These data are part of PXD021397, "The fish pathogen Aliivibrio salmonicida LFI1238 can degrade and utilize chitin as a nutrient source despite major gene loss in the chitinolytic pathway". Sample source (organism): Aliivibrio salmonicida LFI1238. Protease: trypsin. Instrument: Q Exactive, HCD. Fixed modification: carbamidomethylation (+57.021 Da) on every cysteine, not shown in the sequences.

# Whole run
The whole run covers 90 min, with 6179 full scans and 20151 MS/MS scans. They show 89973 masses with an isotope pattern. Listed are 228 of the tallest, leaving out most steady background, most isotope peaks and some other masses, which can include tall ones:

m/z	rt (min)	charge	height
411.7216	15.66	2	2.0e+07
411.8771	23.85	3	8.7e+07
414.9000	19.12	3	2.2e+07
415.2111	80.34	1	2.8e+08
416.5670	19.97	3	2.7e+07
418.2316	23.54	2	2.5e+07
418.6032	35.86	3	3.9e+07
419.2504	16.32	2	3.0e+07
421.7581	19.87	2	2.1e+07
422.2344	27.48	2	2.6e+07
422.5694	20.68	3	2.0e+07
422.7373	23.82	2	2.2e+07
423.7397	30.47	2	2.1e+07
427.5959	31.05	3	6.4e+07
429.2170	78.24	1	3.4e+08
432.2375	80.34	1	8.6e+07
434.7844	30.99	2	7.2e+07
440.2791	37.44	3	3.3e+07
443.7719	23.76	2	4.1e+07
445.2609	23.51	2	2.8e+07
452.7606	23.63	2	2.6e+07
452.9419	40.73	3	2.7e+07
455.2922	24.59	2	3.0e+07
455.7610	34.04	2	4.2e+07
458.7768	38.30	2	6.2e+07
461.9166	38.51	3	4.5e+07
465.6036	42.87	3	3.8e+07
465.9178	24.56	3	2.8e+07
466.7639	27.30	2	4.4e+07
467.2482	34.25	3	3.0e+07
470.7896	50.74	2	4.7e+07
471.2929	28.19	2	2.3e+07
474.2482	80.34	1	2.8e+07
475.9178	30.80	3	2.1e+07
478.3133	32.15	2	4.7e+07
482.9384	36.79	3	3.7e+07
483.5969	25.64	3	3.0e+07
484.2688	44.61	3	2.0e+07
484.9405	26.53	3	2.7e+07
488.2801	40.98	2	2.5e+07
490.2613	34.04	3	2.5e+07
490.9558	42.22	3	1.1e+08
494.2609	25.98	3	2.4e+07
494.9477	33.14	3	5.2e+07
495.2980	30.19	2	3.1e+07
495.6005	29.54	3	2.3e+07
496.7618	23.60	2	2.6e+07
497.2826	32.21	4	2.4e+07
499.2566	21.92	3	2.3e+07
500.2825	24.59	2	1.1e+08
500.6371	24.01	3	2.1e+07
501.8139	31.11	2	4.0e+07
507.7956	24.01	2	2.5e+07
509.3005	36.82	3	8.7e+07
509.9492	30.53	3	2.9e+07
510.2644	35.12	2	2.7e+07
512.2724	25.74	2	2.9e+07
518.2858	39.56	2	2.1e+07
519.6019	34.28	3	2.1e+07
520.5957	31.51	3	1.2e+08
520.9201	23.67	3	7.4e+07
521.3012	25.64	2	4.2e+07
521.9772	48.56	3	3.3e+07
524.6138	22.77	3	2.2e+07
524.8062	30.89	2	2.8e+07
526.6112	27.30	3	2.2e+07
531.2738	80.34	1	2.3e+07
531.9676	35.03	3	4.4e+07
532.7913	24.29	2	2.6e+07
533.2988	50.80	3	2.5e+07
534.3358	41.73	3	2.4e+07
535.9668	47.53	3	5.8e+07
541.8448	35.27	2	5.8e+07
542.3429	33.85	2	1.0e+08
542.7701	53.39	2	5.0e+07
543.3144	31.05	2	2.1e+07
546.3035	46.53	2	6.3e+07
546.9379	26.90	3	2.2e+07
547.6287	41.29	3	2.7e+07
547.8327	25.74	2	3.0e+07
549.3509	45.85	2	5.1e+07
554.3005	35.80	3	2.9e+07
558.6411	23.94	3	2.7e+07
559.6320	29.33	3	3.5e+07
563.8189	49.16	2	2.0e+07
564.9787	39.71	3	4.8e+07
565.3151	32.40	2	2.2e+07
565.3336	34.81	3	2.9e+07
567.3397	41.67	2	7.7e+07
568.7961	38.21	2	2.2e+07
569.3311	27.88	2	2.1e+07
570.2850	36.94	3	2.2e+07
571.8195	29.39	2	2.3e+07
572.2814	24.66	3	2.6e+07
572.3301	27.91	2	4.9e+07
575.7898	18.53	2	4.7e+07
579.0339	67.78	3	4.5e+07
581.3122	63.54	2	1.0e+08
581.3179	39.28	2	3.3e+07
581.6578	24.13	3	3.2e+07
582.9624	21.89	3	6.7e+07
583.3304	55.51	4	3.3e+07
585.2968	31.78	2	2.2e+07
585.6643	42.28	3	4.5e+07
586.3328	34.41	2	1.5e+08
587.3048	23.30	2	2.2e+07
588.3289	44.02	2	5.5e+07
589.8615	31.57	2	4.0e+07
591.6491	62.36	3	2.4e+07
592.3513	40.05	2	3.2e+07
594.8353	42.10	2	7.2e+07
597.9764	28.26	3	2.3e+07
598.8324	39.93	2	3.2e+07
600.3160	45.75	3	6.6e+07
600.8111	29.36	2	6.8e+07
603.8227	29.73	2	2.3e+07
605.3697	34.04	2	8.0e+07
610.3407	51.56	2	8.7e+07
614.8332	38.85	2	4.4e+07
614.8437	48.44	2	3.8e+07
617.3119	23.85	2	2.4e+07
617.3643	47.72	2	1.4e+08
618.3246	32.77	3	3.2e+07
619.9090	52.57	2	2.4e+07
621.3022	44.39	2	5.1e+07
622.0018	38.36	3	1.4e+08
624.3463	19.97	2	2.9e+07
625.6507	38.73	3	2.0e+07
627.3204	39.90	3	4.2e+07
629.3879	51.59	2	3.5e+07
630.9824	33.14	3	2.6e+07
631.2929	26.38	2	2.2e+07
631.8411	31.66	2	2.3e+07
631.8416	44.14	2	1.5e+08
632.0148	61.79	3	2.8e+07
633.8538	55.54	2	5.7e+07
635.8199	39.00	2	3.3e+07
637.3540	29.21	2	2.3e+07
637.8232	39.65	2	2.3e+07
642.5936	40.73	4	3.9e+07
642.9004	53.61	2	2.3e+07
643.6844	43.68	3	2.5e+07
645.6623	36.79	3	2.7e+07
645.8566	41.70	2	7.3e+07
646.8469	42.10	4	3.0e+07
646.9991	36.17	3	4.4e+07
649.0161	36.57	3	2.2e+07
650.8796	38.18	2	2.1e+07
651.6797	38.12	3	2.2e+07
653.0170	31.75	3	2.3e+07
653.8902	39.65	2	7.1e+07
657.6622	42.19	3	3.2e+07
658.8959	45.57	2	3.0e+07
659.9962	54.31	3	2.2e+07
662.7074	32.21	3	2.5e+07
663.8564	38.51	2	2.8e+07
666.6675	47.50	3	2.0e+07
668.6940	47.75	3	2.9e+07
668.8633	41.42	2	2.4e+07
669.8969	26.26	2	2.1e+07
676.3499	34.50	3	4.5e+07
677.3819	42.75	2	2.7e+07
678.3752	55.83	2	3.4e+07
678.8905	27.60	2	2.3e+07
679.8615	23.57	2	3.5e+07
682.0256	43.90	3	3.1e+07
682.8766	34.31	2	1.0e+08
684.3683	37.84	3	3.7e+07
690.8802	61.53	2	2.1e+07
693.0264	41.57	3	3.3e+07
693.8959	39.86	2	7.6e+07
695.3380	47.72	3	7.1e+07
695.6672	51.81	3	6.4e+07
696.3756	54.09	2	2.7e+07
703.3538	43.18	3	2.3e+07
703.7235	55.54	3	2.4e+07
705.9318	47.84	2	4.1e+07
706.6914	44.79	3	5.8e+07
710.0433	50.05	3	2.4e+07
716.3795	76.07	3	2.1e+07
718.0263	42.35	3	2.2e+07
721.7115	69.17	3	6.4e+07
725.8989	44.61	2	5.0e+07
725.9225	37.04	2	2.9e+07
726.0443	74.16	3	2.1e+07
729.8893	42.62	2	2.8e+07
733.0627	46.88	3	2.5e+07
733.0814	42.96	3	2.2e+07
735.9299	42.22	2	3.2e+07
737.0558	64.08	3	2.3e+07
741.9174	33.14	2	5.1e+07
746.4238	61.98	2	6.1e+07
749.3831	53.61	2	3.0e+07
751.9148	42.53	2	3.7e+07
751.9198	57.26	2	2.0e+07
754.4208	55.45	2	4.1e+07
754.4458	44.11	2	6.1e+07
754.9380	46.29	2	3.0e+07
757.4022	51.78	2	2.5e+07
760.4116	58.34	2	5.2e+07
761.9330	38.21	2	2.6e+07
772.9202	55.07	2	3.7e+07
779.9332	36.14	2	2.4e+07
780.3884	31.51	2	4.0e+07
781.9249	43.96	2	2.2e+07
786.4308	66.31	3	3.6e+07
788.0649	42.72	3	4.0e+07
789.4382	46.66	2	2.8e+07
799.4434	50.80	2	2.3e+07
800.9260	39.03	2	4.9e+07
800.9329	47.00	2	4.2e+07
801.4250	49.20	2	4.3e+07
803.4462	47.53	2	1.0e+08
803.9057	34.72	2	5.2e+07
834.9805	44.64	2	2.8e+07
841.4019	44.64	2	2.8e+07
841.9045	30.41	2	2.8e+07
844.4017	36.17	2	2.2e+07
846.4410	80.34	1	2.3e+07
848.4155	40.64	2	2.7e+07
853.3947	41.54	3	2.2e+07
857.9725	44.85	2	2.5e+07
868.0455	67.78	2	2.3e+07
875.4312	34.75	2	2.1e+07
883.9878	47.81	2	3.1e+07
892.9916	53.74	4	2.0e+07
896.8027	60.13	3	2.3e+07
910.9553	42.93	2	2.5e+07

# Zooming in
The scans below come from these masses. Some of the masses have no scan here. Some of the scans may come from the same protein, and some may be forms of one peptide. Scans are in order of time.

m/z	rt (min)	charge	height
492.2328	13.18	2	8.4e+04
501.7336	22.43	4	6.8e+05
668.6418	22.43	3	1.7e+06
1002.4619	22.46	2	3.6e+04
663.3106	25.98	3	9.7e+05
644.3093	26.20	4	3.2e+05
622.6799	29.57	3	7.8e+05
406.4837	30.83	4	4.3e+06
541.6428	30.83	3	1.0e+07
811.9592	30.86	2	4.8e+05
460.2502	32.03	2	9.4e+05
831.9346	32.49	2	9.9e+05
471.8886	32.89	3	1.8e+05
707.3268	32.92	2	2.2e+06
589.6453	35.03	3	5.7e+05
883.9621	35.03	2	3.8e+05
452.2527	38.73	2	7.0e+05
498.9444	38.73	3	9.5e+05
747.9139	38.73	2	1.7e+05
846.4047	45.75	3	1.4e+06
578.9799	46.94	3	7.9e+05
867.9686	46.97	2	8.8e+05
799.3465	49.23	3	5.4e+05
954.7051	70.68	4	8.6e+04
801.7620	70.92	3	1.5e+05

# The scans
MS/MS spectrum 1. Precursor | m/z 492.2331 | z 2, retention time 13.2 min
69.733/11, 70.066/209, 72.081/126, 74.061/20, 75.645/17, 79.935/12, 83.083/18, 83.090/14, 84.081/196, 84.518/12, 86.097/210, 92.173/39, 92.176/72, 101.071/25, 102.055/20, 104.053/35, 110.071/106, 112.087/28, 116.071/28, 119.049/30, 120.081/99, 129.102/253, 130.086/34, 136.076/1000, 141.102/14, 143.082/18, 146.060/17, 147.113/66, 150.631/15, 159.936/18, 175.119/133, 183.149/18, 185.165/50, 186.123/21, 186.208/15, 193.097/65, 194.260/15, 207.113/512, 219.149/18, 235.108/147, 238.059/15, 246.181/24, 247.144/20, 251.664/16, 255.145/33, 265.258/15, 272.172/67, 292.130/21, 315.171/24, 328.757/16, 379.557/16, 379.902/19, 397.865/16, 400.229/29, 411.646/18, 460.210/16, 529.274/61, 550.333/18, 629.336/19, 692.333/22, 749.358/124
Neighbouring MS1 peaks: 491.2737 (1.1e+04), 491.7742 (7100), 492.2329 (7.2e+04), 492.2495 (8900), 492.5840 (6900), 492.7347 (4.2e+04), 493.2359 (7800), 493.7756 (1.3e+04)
Best match: YAGYEQPR - 99%
Protein: Ornithine carbamoyltransferase (argI, B6EMS6)
What each peak is: 175.119 [y1], 272.172 [y2], 400.229 [y3], 529.274 [y4], 692.333 [y5], 749.358 [y6], 235.108 [b2], 292.130 [b3], 255.145 [y2-NH3], 207.113 [a2], 70.066 [P immonium], 101.071 [Q immonium], 102.055 [E immonium], 112.087 [R-NH3 immonium], 136.076 [Y immonium]

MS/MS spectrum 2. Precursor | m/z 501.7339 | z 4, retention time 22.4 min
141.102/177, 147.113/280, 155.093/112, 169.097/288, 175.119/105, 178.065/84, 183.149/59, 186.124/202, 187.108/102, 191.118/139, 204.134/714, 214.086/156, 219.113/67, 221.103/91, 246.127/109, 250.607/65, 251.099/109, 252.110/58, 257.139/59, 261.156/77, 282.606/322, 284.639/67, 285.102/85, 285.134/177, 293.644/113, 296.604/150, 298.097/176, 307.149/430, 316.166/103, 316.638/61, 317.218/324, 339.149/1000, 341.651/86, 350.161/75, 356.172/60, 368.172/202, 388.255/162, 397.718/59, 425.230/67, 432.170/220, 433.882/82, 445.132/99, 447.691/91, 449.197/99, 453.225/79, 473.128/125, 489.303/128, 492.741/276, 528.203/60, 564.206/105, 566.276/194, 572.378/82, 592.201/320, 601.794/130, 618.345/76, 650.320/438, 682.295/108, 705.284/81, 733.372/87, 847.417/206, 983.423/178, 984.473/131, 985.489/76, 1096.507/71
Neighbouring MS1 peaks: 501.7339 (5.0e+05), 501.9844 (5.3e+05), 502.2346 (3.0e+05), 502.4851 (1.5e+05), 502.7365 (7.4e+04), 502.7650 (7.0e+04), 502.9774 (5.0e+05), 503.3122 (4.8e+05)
Best match: FM(ox)HCLPAFHNDETALGK - 99%
Protein: Ornithine carbamoyltransferase (argI, B6EMS6)
What each peak is: 147.113 [y1], 204.134 [y2], 317.218 [y3], 388.255 [y4], 489.303 [y5], 618.345 [y6], 733.372 [y7], 847.417 [y8], 984.473 [y9], 492.741 [y9²⁺], 566.276 [y10²⁺], 601.794 [y11²⁺], 650.320 [y12²⁺], 433.882 [y12³⁺], 432.170 [b3], 592.201 [b4], 296.604 [b4²⁺], 705.284 [b5], 186.124 [y2-H2O], 187.108 [y2-NH3], 368.172 [b3-CH4SO], 528.203 [b4-CH4SO], 564.206 [a4], 316.166 [internal-PAF], 356.172 [internal-AFH], 445.132 [internal-M(ox)HC], 453.225 [internal-PAFH], 682.295 [internal-PAFHND]

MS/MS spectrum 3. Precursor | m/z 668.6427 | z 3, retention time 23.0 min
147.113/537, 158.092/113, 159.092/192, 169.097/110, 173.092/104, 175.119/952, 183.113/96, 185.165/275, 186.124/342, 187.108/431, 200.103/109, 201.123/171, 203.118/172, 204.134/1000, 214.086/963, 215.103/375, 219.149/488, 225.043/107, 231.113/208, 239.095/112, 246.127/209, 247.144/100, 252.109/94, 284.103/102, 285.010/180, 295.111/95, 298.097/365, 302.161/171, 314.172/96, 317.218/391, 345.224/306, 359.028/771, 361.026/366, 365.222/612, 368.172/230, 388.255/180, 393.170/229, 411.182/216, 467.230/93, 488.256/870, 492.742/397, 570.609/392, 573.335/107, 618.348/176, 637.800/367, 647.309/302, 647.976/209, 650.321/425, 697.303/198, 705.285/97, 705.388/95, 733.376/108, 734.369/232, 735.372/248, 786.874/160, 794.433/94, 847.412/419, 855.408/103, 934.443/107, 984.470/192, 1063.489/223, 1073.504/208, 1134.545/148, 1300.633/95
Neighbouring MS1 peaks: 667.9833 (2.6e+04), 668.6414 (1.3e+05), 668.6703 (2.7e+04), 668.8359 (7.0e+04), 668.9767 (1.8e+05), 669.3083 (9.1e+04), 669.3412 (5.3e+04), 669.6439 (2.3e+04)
Same neutral mass as scan 2, at another charge. Recurring here: scan 2's y3, y4, y6, y7, y8, y9, y9²⁺ and y12²⁺.
Best match: FM(ox)HCLPAFHNDETALGK - 99%
Protein: Ornithine carbamoyltransferase (argI, B6EMS6)
What each peak is: 147.113 [y1], 204.134 [y2], 317.218 [y3], 388.255 [y4], 618.348 [y6], 733.376 [y7], 847.412 [y8], 984.470 [y9], 492.742 [y9²⁺], 650.321 [y12²⁺], 786.874 [y14²⁺], 855.408 [y15²⁺], 570.609 [y15³⁺], 295.111 [b2], 705.285 [b5], 186.124 [y2-H2O], 187.108 [y2-NH3], 231.113 [b2-CH4SO], 368.172 [b3-CH4SO], 647.309 [precursor-CH4SO³⁺], 411.182 [internal-HCL]

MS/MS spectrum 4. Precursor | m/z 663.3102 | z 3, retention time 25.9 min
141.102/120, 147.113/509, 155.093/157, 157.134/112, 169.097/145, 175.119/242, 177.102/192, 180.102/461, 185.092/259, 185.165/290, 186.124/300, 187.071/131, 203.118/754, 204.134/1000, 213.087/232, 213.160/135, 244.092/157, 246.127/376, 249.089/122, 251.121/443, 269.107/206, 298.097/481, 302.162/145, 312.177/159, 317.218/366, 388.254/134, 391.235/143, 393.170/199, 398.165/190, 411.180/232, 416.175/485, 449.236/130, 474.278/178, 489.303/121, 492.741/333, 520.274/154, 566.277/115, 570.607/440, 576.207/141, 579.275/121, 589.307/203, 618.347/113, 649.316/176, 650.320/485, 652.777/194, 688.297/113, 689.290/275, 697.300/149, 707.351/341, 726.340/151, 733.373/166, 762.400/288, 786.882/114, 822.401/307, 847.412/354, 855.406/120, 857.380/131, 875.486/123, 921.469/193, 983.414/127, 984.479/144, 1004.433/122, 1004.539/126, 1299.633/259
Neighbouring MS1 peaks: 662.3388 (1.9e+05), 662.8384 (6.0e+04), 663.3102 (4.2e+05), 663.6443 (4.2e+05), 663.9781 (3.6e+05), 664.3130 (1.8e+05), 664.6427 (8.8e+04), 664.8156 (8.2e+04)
Relative to scan 3, this peptide measures about 16.00 Da lighter. Recurring here: that scan's y7, y8, y9, y9²⁺, y12²⁺, y14²⁺, y15²⁺ and y15³⁺. Moved by the same mass: that scan's b5 to 689.290.
Best match: FMHCLPAFHNDETALGK - 99%
Protein: Ornithine carbamoyltransferase (argI, B6EMS6)
What each peak is: 147.113 [y1], 204.134 [y2], 317.218 [y3], 388.254 [y4], 489.303 [y5], 618.347 [y6], 733.373 [y7], 847.412 [y8], 984.479 [y9], 492.741 [y9²⁺], 566.277 [y10²⁺], 1299.633 [y12], 650.320 [y12²⁺], 786.882 [y14²⁺], 855.406 [y15²⁺], 570.607 [y15³⁺], 416.175 [b3], 576.207 [b4], 689.290 [b5], 857.380 [b7], 186.124 [y2-H2O], 398.165 [b3-H2O], 251.121 [a2], 411.180 [internal-HCL]
Probable co-eluting peptide: IM(ox)GDYCDIEIIEAHHR, charge 3, m/z 663.30; its peaks: 175.119 [y1], 312.177 [y2], 449.236 [y3], 520.274 [y4], 649.316 [y5], 762.400 [y6], 875.486 [y7]

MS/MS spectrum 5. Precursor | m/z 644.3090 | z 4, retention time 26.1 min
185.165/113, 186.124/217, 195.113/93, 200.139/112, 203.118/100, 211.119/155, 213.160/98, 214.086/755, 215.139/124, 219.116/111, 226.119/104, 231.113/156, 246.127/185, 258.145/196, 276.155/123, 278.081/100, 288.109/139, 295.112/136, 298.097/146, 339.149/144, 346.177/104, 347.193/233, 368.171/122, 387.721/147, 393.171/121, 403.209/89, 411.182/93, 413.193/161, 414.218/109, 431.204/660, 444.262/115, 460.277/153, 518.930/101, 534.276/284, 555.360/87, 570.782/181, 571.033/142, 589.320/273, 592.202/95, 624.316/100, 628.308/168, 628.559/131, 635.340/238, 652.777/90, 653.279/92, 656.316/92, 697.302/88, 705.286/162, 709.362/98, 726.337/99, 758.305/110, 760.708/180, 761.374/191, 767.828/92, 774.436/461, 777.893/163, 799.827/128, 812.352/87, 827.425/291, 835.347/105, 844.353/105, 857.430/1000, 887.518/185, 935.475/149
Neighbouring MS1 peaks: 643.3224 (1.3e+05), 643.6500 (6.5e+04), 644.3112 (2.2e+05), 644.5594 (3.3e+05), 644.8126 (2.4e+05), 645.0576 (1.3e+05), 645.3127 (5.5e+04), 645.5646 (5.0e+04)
Compared with scan 2, the neutral mass is about 570.30 Da heavier. Shared peaks include that scan's b4 and b5. Moved by the same mass, divided by the ion's charge: that scan's y2 to 774.436 (y7 here), y3 to 887.518 (y8 here), y9²⁺ to 777.893 (y14²⁺ here), y12²⁺ to 935.475 (y17²⁺ here).
Best match: FM(ox)HCLPAFHNDETALGKEIAEK - 99%
Protein: Ornithine carbamoyltransferase (argI, B6EMS6)
What each peak is: 276.155 [y2], 347.193 [y3], 460.277 [y4], 589.320 [y5], 774.436 [y7], 387.721 [y7²⁺], 887.518 [y8], 444.262 [y8²⁺], 709.362 [y13²⁺], 777.893 [y14²⁺], 518.930 [y14³⁺], 935.475 [y17²⁺], 760.708 [y20³⁺], 570.782 [y20⁴⁺], 295.112 [b2], 592.202 [b4], 705.286 [b5], 758.305 [b12²⁺], 844.353 [b14²⁺], 258.145 [y2-H2O], 231.113 [b2-CH4SO], 368.171 [b3-CH4SO], 799.827 [b13-H2O²⁺], 835.347 [b14-H2O²⁺], 628.308 [precursor-CH4SO⁴⁺], 411.182 [internal-HCL], 571.033 [y20⁴⁺+i], 628.559 [precursor-CH4SO⁴⁺+i]

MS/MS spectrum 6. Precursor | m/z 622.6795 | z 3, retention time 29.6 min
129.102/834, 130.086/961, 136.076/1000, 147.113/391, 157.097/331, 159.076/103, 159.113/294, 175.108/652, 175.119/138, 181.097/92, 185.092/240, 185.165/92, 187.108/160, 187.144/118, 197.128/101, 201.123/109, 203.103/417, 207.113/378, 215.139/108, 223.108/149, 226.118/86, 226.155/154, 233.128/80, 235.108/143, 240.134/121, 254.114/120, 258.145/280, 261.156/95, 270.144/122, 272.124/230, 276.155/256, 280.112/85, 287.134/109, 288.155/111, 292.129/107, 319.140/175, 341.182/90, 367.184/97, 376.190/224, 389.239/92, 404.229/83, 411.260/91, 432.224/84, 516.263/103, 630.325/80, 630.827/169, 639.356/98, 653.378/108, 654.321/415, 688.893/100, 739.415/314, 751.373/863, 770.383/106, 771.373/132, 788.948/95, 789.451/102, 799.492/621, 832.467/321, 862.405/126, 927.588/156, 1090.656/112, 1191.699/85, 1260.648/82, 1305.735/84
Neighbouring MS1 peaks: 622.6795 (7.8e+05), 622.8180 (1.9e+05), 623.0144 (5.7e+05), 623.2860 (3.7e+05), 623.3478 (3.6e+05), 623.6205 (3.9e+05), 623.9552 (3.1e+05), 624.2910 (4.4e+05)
Best match: TTSVTANTYKPLSLIEK - 99%
Protein: Plasmid partition protein B (VSAL_p840_41, B6ET12)
What each peak is: 147.113 [y1], 276.155 [y2], 389.239 [y3], 799.492 [y7], 927.588 [y8], 1090.656 [y9], 1191.699 [y10], 1305.735 [y11], 653.378 [y11²⁺], 688.893 [y12²⁺], 739.415 [y13²⁺], 788.948 [y14²⁺], 832.467 [y15²⁺], 203.103 [b2], 129.102 [y1-H2O], 130.086 [y1-NH3], 258.145 [y2-H2O], 185.092 [b2-H2O], 272.124 [b3-H2O], 1260.648 [b12-NH3], 630.827 [b12-NH3²⁺], 175.108 [a2], 159.113 [internal-SV-CO], 187.108 [internal-SV], 201.123 [internal-VT], 226.155 [internal-KP], 270.144 [internal-TSV-H2O], 287.134 [internal-TAN], 288.155 [internal-TSV], 411.260 [internal-PLSL], 136.076 [Y immonium], 789.451 [y14²⁺+i]

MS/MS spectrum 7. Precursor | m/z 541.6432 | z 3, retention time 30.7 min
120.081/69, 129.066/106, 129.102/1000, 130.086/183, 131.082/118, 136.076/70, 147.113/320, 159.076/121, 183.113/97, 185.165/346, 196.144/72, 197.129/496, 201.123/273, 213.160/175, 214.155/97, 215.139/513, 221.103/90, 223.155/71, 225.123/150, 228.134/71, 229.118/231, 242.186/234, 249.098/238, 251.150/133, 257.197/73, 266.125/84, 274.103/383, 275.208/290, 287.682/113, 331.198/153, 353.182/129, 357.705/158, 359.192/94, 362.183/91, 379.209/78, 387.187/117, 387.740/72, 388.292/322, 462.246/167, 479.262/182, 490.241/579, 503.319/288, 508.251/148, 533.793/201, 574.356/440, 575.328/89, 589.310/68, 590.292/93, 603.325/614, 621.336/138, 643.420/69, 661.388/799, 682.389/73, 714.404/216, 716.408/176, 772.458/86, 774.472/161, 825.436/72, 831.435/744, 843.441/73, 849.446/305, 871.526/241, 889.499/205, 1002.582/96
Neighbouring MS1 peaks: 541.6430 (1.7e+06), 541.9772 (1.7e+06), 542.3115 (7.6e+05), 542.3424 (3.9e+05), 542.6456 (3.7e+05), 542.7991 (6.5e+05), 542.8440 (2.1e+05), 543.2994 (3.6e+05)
Best match: EIQHLLDLSADLKK - 99%
Protein: Ornithine carbamoyltransferase (argI, B6EMS6)
What each peak is: 147.113 [y1], 275.208 [y2], 388.292 [y3], 503.319 [y4], 574.356 [y5], 287.682 [y5²⁺], 661.388 [y6], 331.198 [y6²⁺], 774.472 [y7], 387.740 [y7²⁺], 889.499 [y8], 1002.582 [y9], 508.251 [b4], 621.336 [b5], 849.446 [b7], 129.102 [y1-H2O], 130.086 [y1-NH3], 257.197 [y2-H2O], 682.389 [y12-NH3²⁺], 225.123 [b2-H2O], 353.182 [b3-H2O], 490.241 [b4-H2O], 603.325 [b5-H2O], 716.408 [b6-H2O], 831.435 [b7-H2O], 215.139 [a2], 131.082 [internal-SA-CO], 159.076 [internal-SA], 183.113 [internal-LS-H2O], 201.123 [internal-LS], 223.155 [internal-HL-CO], 229.118 [internal-LD], 242.186 [internal-LK], 251.150 [internal-HL], 266.125 [internal-QH], 274.103 [internal-SAD], 379.209 [internal-IQH], 387.187 [internal-DLSA], 479.262 [internal-HLLD]

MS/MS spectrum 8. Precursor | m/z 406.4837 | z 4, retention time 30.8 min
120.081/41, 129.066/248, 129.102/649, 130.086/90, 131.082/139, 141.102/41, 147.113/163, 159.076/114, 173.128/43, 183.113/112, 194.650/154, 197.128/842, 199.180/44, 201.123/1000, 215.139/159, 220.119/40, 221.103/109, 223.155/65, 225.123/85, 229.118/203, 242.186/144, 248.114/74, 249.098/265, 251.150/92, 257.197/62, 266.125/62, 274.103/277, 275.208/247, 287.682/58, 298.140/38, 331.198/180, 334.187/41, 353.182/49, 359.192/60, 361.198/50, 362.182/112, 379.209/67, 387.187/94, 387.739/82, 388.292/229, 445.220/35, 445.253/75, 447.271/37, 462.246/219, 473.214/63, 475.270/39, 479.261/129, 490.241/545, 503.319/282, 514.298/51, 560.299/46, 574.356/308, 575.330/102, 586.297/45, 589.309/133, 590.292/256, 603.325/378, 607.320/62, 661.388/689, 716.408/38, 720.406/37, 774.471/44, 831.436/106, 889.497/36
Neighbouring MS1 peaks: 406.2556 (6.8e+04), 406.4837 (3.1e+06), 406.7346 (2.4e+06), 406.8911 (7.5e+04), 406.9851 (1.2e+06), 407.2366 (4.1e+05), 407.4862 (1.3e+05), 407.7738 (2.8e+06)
The same neutral mass as scan 7, at another charge and at about the same time. Shared peaks include scan 7's y4, y5, y5²⁺, y6, y6²⁺, y7, y7²⁺ and y8.
Best match: EIQHLLDLSADLKK - 99%
Protein: Ornithine carbamoyltransferase (argI, B6EMS6)
What each peak is: 147.113 [y1], 275.208 [y2], 388.292 [y3], 194.650 [y3²⁺], 503.319 [y4], 574.356 [y5], 287.682 [y5²⁺], 661.388 [y6], 331.198 [y6²⁺], 774.471 [y7], 387.739 [y7²⁺], 889.497 [y8], 445.253 [y8²⁺], 129.102 [y1-H2O], 130.086 [y1-NH3], 257.197 [y2-H2O], 225.123 [b2-H2O], 353.182 [b3-H2O], 490.241 [b4-H2O], 603.325 [b5-H2O], 716.408 [b6-H2O], 831.436 [b7-H2O], 215.139 [a2], 274.103 [internal-SAD], 379.209 [internal-IQH], 387.187 [internal-DLSA], 479.261 [internal-HLLD]

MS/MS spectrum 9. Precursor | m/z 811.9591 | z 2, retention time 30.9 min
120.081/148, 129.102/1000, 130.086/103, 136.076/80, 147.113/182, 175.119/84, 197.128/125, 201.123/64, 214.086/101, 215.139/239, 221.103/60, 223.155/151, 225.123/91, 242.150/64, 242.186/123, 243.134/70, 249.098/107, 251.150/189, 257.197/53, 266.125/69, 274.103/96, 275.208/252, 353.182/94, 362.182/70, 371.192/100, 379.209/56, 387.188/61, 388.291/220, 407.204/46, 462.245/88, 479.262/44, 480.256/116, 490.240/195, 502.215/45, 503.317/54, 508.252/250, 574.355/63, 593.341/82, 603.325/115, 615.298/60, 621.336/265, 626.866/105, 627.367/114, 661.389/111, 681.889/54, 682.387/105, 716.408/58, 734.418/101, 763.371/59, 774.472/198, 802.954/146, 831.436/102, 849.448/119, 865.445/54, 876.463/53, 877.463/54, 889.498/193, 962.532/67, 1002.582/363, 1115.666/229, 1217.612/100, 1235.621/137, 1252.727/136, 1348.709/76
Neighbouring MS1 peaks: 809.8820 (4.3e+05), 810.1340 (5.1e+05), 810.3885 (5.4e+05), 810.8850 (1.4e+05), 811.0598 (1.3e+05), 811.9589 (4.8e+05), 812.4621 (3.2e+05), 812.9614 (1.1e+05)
Same neutral mass as scan 8, at another charge and at about the same time. Shared peaks include scan 8's y1, y2, y3, y4, y5, y6, y7 and y8.
Best match: EIQHLLDLSADLKK - 99%
Protein: Ornithine carbamoyltransferase (argI, B6EMS6)
What each peak is: 147.113 [y1], 275.208 [y2], 388.291 [y3], 503.317 [y4], 574.355 [y5], 661.389 [y6], 774.472 [y7], 889.498 [y8], 1002.582 [y9], 1115.666 [y10], 1252.727 [y11], 626.866 [y11²⁺], 243.134 [b2], 371.192 [b3], 508.252 [b4], 621.336 [b5], 734.418 [b6], 849.448 [b7], 962.532 [b8], 1235.621 [b11], 1348.709 [b12], 129.102 [y1-H2O], 130.086 [y1-NH3], 257.197 [y2-H2O], 681.889 [y12-H2O²⁺], 682.387 [y12-NH3²⁺], 225.123 [b2-H2O], 353.182 [b3-H2O], 490.240 [b4-H2O], 603.325 [b5-H2O], 716.408 [b6-H2O], 831.436 [b7-H2O], 1217.612 [b11-H2O], 215.139 [a2], 480.256 [a4], 593.341 [a5], 802.954 [precursor-H2O²⁺], 201.123 [internal-LS], 223.155 [internal-HL-CO], 242.150 [internal-IQ], 242.186 [internal-LK], 251.150 [internal-HL], 266.125 [internal-QH], 274.103 [internal-SAD], 379.209 [internal-IQH], 387.188 [internal-DLSA], 479.262 [internal-HLLD], 627.367 [y11²⁺+i]

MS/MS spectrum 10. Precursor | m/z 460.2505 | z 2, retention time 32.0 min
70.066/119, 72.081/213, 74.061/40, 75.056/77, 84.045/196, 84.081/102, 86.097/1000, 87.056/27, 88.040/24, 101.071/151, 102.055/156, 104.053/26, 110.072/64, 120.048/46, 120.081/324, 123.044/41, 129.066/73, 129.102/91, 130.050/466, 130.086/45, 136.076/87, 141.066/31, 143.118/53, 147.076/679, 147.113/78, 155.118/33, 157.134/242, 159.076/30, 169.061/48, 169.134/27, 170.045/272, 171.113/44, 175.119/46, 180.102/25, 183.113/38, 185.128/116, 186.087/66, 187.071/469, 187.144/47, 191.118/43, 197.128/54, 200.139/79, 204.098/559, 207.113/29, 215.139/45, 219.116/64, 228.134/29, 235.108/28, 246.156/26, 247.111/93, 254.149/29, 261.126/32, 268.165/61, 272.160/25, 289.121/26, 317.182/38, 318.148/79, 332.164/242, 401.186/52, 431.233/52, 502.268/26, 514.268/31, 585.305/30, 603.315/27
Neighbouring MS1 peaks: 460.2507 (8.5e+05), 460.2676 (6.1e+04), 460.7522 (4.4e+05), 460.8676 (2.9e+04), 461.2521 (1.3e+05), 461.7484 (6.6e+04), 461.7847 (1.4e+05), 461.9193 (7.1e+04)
Best match: AIM(ox)VATLGQ - 99%
Protein: Ornithine carbamoyltransferase (argI, B6EMS6)
What each peak is: 147.076 [y1], 204.098 [y2], 317.182 [y3], 185.128 [b2], 332.164 [b3], 431.233 [b4], 502.268 [b5], 603.315 [b6], 129.066 [y1-H2O], 130.050 [y1-NH3], 186.087 [y2-H2O], 187.071 [y2-NH3], 268.165 [b3-CH4SO], 585.305 [b6-H2O], 157.134 [a2], 143.118 [internal-VA-CO], 171.113 [internal-VA], 187.144 [internal-TL-CO], 197.128 [internal-TL-H2O], 215.139 [internal-TL], 219.116 [internal-M(ox)V-CO], 247.111 [internal-M(ox)V], 254.149 [internal-VAT-H2O], 261.126 [internal-IM(ox)], 272.160 [internal-VAT], 318.148 [internal-M(ox)VA], 72.081 [V immonium], 74.061 [T immonium], 84.045 [Q-NH3 immonium], 86.097 [L/I immonium], 101.071 [Q immonium], 104.053 [M immonium]

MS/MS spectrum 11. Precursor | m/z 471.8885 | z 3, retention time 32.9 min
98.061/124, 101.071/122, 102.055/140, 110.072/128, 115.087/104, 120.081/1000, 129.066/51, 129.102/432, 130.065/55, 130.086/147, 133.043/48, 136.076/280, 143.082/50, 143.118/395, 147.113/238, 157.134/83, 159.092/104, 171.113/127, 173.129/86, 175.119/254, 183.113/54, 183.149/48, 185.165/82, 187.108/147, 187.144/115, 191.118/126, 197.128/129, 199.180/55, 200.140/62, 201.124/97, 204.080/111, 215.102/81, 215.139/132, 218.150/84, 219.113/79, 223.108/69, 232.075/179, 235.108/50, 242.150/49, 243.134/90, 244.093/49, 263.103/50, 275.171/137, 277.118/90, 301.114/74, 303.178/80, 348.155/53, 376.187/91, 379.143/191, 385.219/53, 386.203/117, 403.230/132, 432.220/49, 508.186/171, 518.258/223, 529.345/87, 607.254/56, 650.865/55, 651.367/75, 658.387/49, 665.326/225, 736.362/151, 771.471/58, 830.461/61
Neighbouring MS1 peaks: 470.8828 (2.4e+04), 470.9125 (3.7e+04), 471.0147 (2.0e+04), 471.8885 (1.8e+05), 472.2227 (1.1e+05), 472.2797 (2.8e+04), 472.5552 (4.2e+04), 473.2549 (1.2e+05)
Best match: CAFEVAAFDQGAK - 99%
Protein: Ornithine carbamoyltransferase (argI, B6EMS6)
What each peak is: 147.113 [y1], 218.150 [y2], 275.171 [y3], 403.230 [y4], 518.258 [y5], 665.326 [y6], 736.362 [y7], 232.075 [b2], 379.143 [b3], 508.186 [b4], 607.254 [b5], 129.102 [y1-H2O], 130.086 [y1-NH3], 200.140 [y2-H2O], 201.124 [y2-NH3], 385.219 [y4-H2O], 386.203 [y4-NH3], 133.043 [a1], 204.080 [a2], 115.087 [internal-AA-CO], 129.066 [internal-GA], 143.082 [internal-AA], 143.118 [internal-VA-CO], 171.113 [internal-VA], 191.118 [internal-AF-CO], 219.113 [internal-AF], 235.108 [internal-FD-CO], 242.150 [internal-VAA], 244.093 [internal-DQ], 263.103 [internal-FD], 277.118 [internal-FE], 301.114 [internal-DQG], 348.155 [internal-AFE], 376.187 [internal-FEV], 101.071 [Q immonium], 102.055 [E immonium], 120.081 [F immonium]

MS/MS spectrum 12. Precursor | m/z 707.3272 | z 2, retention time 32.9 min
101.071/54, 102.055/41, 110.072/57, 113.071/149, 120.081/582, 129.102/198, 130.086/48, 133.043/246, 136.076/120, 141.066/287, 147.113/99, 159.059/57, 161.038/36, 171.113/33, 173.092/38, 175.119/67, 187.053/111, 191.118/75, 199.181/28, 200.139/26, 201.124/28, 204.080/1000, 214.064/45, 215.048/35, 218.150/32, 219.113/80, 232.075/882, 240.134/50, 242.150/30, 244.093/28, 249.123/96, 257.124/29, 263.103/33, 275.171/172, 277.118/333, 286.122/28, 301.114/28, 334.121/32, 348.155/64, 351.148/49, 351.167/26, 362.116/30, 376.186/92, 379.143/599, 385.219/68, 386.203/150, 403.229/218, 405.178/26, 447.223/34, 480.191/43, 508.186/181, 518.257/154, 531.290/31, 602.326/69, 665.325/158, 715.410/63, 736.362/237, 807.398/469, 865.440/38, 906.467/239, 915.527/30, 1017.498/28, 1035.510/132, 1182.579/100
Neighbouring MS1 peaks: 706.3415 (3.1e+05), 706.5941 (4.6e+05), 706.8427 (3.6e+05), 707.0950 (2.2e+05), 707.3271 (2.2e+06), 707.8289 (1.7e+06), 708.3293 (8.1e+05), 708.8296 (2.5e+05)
The same neutral mass as scan 11, at another charge and at about the same time. Recurring here: that scan's b4, y1, y2, y3, y4, y5, y6 and y7.
Best match: CAFEVAAFDQGAK - 99%
Protein: Ornithine carbamoyltransferase (argI, B6EMS6)
What each peak is: 147.113 [y1], 218.150 [y2], 275.171 [y3], 403.229 [y4], 518.257 [y5], 665.325 [y6], 736.362 [y7], 807.398 [y8], 906.467 [y9], 1035.510 [y10], 1182.579 [y11], 232.075 [b2], 379.143 [b3], 508.186 [b4], 129.102 [y1-H2O], 130.086 [y1-NH3], 200.139 [y2-H2O], 201.124 [y2-NH3], 385.219 [y4-H2O], 386.203 [y4-NH3], 1017.498 [y10-H2O], 214.064 [b2-H2O], 133.043 [a1], 204.080 [a2], 351.148 [a3], 480.191 [a4], 171.113 [internal-VA], 191.118 [internal-AF-CO], 219.113 [internal-AF], 242.150 [internal-VAA], 244.093 [internal-DQ], 249.123 [internal-FE-CO], 257.124 [internal-QGA], 263.103 [internal-FD], 277.118 [internal-FE], 301.114 [internal-DQG], 348.155 [internal-AFE], 376.186 [internal-FEV], 405.178 [internal-AAFD], 447.223 [internal-AFEV], 101.071 [Q immonium], 102.055 [E immonium], 120.081 [F immonium]
Probable co-eluting peptide: M(ox)NEM(ox)HSQGVVFTEKEQSILAEINR, charge 4, m/z 706.34; its peaks: 175.119 [y1], 531.290 [y4], 602.326 [y5], 715.410 [y6], 915.527 [y8]

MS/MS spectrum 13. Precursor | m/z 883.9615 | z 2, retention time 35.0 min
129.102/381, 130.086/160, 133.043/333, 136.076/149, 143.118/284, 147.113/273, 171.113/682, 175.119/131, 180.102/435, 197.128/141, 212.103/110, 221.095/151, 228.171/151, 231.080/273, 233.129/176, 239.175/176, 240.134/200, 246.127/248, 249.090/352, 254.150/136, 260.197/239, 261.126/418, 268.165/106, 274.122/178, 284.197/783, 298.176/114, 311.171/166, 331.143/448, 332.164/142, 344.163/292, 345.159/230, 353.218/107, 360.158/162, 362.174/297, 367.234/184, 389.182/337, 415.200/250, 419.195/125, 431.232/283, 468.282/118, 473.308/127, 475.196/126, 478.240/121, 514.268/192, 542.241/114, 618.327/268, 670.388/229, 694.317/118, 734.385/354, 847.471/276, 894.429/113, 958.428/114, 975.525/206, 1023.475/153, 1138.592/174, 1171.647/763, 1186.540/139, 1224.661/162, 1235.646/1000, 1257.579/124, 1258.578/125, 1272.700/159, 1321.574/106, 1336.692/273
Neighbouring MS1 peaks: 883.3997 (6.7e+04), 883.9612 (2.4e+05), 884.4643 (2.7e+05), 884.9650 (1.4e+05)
Best match: VALM(ox)TPYQINM(ox)NVIK - 99%
Protein: Ornithine carbamoyltransferase (argI, B6EMS6)
What each peak is: 147.113 [y1], 260.197 [y2], 473.308 [y4], 734.385 [y6], 847.471 [y7], 975.525 [y8], 1138.592 [y9], 1235.646 [y10], 618.327 [y10²⁺], 1336.692 [y11], 171.113 [b2], 284.197 [b3], 431.232 [b4], 129.102 [y1-H2O], 130.086 [y1-NH3], 670.388 [y6-CH4SO], 1171.647 [y10-CH4SO], 1272.700 [y11-CH4SO], 367.234 [b4-CH4SO], 468.282 [b5-CH4SO], 514.268 [b5-H2O], 143.118 [a2], 332.164 [internal-ALM(ox)], 344.163 [internal-LM(ox)T-H2O], 362.174 [internal-LM(ox)T], 389.182 [internal-PYQ], 475.196 [internal-NM(ox)NV], 136.076 [Y immonium]

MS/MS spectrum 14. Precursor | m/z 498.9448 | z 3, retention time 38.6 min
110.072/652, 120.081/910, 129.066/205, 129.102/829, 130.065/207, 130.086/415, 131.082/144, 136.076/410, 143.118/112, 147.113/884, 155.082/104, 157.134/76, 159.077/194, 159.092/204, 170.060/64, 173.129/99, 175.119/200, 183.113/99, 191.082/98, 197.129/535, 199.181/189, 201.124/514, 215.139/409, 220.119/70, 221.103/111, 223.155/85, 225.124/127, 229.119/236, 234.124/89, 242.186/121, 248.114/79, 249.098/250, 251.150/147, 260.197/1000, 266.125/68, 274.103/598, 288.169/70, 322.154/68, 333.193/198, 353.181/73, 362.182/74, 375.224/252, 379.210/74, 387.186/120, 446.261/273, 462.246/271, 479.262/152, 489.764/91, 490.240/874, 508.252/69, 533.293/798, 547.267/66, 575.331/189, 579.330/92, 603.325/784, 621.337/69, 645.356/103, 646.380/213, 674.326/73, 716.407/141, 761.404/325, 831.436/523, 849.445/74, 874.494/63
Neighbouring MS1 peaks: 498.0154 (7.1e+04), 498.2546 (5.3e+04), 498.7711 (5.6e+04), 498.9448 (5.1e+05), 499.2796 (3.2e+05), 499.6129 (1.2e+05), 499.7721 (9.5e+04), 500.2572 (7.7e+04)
Relative to scan 9, the neutral mass is about 128.09 Da lighter. Recurring here: that scan's b4, b5, b7 and y1. Shifted by that mass: that scan's y3 to 260.197 (y2 here), y4 to 375.224 (y3 here), y5 to 446.261 (y4 here), y6 to 533.293 (y5 here), y7 to 646.380 (y6 here).
Best match: EIQHLLDLSADLK - 99%
Protein: Ornithine carbamoyltransferase (argI, B6EMS6)
What each peak is: 147.113 [y1], 260.197 [y2], 375.224 [y3], 446.261 [y4], 533.293 [y5], 646.380 [y6], 761.404 [y7], 874.494 [y8], 508.252 [b4], 621.337 [b5], 849.445 [b7], 129.102 [y1-H2O], 130.086 [y1-NH3], 242.186 [y2-H2O], 225.124 [b2-H2O], 353.181 [b3-H2O], 490.240 [b4-H2O], 603.325 [b5-H2O], 716.407 [b6-H2O], 831.436 [b7-H2O], 215.139 [a2], 131.082 [internal-SA-CO], 159.077 [internal-SA], 173.129 [internal-LS-CO], 183.113 [internal-LS-H2O], 201.124 [internal-LS], 223.155 [internal-HL-CO], 229.119 [internal-LD], 251.150 [internal-HL], 266.125 [internal-QH], 274.103 [internal-SAD], 379.210 [internal-IQH], 387.186 [internal-DLSA], 479.262 [internal-HLLD], 110.072 [H immonium]

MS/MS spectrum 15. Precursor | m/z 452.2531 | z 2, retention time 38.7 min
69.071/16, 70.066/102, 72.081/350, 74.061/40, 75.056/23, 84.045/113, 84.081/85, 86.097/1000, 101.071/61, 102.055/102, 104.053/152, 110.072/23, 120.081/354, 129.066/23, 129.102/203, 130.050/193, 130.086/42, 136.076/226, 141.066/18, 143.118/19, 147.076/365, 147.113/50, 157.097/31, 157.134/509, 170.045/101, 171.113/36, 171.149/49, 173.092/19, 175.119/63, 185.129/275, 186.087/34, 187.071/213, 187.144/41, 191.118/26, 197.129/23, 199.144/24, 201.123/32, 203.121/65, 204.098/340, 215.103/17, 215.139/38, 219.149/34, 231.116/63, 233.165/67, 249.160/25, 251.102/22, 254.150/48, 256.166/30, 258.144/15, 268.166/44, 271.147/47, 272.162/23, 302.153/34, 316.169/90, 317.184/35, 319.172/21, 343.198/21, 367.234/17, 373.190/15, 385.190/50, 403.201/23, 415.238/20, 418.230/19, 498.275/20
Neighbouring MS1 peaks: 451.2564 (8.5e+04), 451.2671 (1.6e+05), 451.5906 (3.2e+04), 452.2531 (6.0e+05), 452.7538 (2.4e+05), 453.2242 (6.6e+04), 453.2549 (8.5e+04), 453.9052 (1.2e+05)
Compared with scan 10, the neutral mass is about 15.99 Da lighter. Shared peaks include scan 10's b2, y1, y2 and y3. Shifted by that mass: that scan's b3 to 316.169, b4 to 415.238.
Best match: AIMVATLGQ - 99%
Protein: Ornithine carbamoyltransferase (argI, B6EMS6)
What each peak is: 147.076 [y1], 204.098 [y2], 317.184 [y3], 418.230 [y4], 185.129 [b2], 316.169 [b3], 415.238 [b4], 129.066 [y1-H2O], 130.050 [y1-NH3], 186.087 [y2-H2O], 187.071 [y2-NH3], 157.134 [a2], 143.118 [internal-VA-CO], 171.113 [internal-VA], 173.092 [internal-AT], 187.144 [internal-TL-CO], 197.129 [internal-TL-H2O], 203.121 [internal-MV-CO], 215.139 [internal-TL], 231.116 [internal-MV], 254.150 [internal-VAT-H2O], 272.162 [internal-VAT], 302.153 [internal-MVA], 343.198 [internal-ATLG], 403.201 [internal-MVAT], 72.081 [V immonium], 74.061 [T immonium], 84.045 [Q-NH3 immonium], 86.097 [L/I immonium], 101.071 [Q immonium], 104.053 [M immonium]

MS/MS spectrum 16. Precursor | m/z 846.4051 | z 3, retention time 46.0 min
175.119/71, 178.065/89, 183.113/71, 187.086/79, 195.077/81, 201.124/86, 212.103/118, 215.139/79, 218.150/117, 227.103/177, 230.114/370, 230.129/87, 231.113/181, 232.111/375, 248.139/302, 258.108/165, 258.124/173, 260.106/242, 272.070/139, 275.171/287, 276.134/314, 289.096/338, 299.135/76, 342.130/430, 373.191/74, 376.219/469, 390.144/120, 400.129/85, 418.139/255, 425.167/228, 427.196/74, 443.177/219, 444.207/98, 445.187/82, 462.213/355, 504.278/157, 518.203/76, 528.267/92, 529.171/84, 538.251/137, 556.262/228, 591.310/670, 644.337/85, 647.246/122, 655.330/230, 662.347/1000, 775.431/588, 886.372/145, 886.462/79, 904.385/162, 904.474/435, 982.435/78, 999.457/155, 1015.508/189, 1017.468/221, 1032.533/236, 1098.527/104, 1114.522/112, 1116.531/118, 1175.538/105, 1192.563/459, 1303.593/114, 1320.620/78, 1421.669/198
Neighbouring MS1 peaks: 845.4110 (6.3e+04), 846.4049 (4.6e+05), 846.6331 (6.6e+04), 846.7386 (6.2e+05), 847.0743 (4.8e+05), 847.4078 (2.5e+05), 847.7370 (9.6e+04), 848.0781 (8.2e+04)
Best match: QFWPEDTLVTQCQEIASQTGAK - 99%
Protein: Ornithine carbamoyltransferase (argI, B6EMS6)
What each peak is: 218.150 [y2], 275.171 [y3], 376.219 [y4], 504.278 [y5], 591.310 [y6], 662.347 [y7], 775.431 [y8], 904.474 [y9], 1032.533 [y10], 1192.563 [y11], 1320.620 [y12], 1421.669 [y13], 276.134 [b2], 462.213 [b3], 904.385 [b7], 1017.468 [b8], 1116.531 [b9], 201.124 [y2-NH3], 644.337 [y7-H2O], 886.462 [y9-H2O], 1015.508 [y10-NH3], 1175.538 [y11-NH3], 1303.593 [y12-NH3], 258.124 [b2-H2O], 444.207 [b3-H2O], 445.187 [b3-NH3], 886.372 [b7-H2O], 999.457 [b8-H2O], 1098.527 [b9-H2O], 248.139 [a2], 212.103 [internal-TQ-H2O], 215.139 [internal-TL], 227.103 [internal-PE], 230.114 [internal-TQ], 258.108 [internal-QE], 289.096 [internal-QC], 342.130 [internal-PED], 390.144 [internal-TQC], 400.129 [internal-CQE-H2O], 418.139 [internal-CQE], 443.177 [internal-PEDT], 518.203 [internal-TQCQ], 556.262 [internal-PEDTL], 655.330 [internal-PEDTLV]

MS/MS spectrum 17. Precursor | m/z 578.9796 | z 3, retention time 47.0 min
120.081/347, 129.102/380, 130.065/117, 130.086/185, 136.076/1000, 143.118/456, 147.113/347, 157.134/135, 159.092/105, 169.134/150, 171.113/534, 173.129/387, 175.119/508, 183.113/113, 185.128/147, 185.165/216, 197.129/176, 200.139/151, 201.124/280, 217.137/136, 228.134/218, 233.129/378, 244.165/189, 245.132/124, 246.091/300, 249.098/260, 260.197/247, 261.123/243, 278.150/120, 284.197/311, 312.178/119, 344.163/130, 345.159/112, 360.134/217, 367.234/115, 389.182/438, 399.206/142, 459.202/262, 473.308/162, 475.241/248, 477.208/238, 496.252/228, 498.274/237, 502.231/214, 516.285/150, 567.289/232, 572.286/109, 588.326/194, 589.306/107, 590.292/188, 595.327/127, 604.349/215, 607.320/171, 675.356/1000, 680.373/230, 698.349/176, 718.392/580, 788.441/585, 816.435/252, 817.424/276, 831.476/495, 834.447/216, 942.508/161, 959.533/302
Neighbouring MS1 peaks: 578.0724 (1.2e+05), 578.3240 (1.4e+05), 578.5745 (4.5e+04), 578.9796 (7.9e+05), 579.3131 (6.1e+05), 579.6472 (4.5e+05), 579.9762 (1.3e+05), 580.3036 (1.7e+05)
Compared with scan 13, the neutral mass is about 31.99 Da lighter. The peaks in common include that scan's b2, b3, y1, y2 and y4.
Best match: VALMTPYQINMNVIK - 99%
Protein: Ornithine carbamoyltransferase (argI, B6EMS6)
What each peak is: 147.113 [y1], 260.197 [y2], 473.308 [y4], 604.349 [y5], 718.392 [y6], 831.476 [y7], 959.533 [y8], 171.113 [b2], 284.197 [b3], 516.285 [b5], 129.102 [y1-H2O], 130.086 [y1-NH3], 942.508 [y8-NH3], 498.274 [b5-H2O], 595.327 [b6-H2O], 143.118 [a2], 345.159 [internal-MNV], 360.134 [internal-NMN], 389.182 [internal-PYQ], 459.202 [internal-NMNV], 136.076 [Y immonium]
Probable co-eluting peptide: QHLDLLNILSLYHR, charge 3, m/z 578.99; its peaks: 175.119 [y1], 312.178 [y2], 475.241 [y3], 588.326 [y4], 607.320 [b5], 675.356 [y5], 788.441 [y6], 834.447 [b7]

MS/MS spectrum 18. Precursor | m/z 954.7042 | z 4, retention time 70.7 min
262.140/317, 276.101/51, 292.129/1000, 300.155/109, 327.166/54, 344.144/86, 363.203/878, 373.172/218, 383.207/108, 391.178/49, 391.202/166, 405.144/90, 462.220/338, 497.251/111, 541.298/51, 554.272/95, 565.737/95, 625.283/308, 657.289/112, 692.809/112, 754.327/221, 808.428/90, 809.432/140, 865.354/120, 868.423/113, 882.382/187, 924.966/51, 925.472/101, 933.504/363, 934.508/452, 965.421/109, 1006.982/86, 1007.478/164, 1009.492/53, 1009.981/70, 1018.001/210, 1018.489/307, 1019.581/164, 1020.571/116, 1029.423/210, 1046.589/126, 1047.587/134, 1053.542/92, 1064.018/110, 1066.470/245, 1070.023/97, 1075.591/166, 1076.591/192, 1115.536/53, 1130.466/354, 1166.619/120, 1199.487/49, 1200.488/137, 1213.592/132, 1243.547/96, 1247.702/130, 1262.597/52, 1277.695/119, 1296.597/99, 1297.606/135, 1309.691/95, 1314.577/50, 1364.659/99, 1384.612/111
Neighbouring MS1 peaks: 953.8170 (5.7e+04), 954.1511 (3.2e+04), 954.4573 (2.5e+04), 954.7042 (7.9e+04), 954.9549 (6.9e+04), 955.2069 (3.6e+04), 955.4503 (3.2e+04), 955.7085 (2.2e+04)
Best match: YAGVPVWN(deam)GLTDEFHPTQILADFLTM(ox)QEYAEDK - 70% / YAGVPVWNGLTDEFHPTQILADFLTM(ox)QEYAEDK picked at isotope +1 - 10% / YAGVPVWNGLTDEFHPTQ(deam)ILADFLTM(ox)QEYAEDK - 5%
Protein: Ornithine carbamoyltransferase (argI, B6EMS6)
What each peak is, taking the likeliest candidate: 262.140 [y2], 391.178 [y3], 462.220 [y4], 625.283 [y5], 754.327 [y6], 882.382 [y7], 1029.423 [y8], 1130.466 [y9], 565.737 [y9²⁺], 1243.547 [y10], 292.129 [b3], 391.202 [b4], 1007.478 [b18²⁺], 1064.018 [b19²⁺], 1213.592 [b22²⁺], 373.172 [y3-H2O], 865.354 [y7-NH3], 965.421 [y8-CH4SO], 1066.470 [y9-CH4SO], 1262.597 [y21-H2O²⁺], 363.203 [a4], 300.155 [internal-LAD], 327.166 [internal-PTQ], 383.207 [internal-PVW], 405.144 [internal-M(ox)QE]

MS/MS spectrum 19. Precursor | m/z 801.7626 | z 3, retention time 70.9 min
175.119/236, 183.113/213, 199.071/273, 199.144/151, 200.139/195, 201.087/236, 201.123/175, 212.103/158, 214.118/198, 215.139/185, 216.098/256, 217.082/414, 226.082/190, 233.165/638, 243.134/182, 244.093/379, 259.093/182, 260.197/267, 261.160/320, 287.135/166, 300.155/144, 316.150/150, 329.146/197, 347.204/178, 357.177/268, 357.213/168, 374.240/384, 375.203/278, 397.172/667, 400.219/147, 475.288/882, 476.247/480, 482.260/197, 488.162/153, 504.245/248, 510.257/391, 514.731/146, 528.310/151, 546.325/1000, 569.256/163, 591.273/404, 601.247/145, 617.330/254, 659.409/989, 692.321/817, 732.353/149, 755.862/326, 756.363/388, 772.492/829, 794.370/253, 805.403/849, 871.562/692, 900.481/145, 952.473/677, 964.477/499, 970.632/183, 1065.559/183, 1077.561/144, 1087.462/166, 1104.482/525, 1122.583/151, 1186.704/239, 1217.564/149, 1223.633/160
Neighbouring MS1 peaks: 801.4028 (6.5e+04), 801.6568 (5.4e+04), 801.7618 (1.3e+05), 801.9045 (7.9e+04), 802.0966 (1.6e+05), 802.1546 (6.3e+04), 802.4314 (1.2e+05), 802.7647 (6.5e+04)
Best match: FINELDENELSEVVLLATNLK - 99%
Protein: Plasmid partition protein B (VSAL_p840_41, B6ET12)
What each peak is: 260.197 [y2], 374.240 [y3], 475.288 [y4], 546.325 [y5], 659.409 [y6], 772.492 [y7], 871.562 [y8], 970.632 [y9], 1186.704 [y11], 261.160 [b2], 375.203 [b3], 504.245 [b4], 617.330 [b5], 732.353 [b6], 1104.482 [b9], 1217.564 [b10], 357.213 [y3-NH3], 528.310 [y5-H2O], 1087.462 [b9-NH3], 233.165 [a2], 347.204 [a3], 476.247 [a4], 183.113 [internal-LS-H2O], 199.071 [internal-SE-H2O], 199.144 [internal-VV], 201.123 [internal-LS], 215.139 [internal-EL-CO], 216.098 [internal-TN], 217.082 [internal-SE], 226.082 [internal-NE-H2O], 243.134 [internal-EL], 244.093 [internal-NE], 287.135 [internal-ATN], 316.150 [internal-SEV], 357.177 [internal-INE], 400.219 [internal-LATN], 488.162 [internal-DENE]

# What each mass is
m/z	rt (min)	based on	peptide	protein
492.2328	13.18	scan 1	YAGYEQPR	argI
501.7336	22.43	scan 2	FM(ox)HCLPAFHNDETALGK	argI
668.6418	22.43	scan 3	FM(ox)HCLPAFHNDETALGK	argI
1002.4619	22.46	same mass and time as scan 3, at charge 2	FM(ox)HCLPAFHNDETALGK	argI
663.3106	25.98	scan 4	FMHCLPAFHNDETALGK	argI
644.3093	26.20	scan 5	FM(ox)HCLPAFHNDETALGKEIAEK	argI
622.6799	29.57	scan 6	TTSVTANTYKPLSLIEK	Plasmid partition protein B (B6ET12)
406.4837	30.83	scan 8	EIQHLLDLSADLKK	argI
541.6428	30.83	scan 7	EIQHLLDLSADLKK	argI
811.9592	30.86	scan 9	EIQHLLDLSADLKK	argI
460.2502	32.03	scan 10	AIM(ox)VATLGQ	argI
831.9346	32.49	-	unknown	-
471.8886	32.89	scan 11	CAFEVAAFDQGAK	argI
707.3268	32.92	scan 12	CAFEVAAFDQGAK	argI
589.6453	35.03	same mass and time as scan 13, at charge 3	VALM(ox)TPYQINM(ox)NVIK	argI
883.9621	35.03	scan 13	VALM(ox)TPYQINM(ox)NVIK	argI
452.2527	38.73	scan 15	AIMVATLGQ	argI
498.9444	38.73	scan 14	EIQHLLDLSADLK	argI
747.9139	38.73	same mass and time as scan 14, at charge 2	EIQHLLDLSADLK	argI
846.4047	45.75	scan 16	QFWPEDTLVTQCQEIASQTGAK	argI
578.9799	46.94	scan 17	VALMTPYQINMNVIK	argI
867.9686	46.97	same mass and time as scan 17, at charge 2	VALMTPYQINMNVIK	argI
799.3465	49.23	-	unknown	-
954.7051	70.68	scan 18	YAGVPVWN(deam)GLTDEFHPTQILADFLTM(ox)QEYAEDK (modification uncertain)	argI
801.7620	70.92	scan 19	FINELDENELSEVVLLATNLK	Plasmid partition protein B (B6ET12)

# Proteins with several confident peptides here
- Scans 1, 2, 3, 4, 5, 7, 8, 9, 10, 11, 12, 13, 14, 15, 16, 17 and 18: 10 peptides of Ornithine carbamoyltransferase (argI, B6EMS6). These scans cover residues 20-33, 36-43, 62-74, 121-153, 192-213, 249-263, 272-293 and 326-334 of its 334 residues.
- Scans 6 and 19: 2 peptides of Plasmid partition protein B (VSAL_p840_41, B6ET12). These scans cover residues 151-167 and 231-251 of its 335 residues.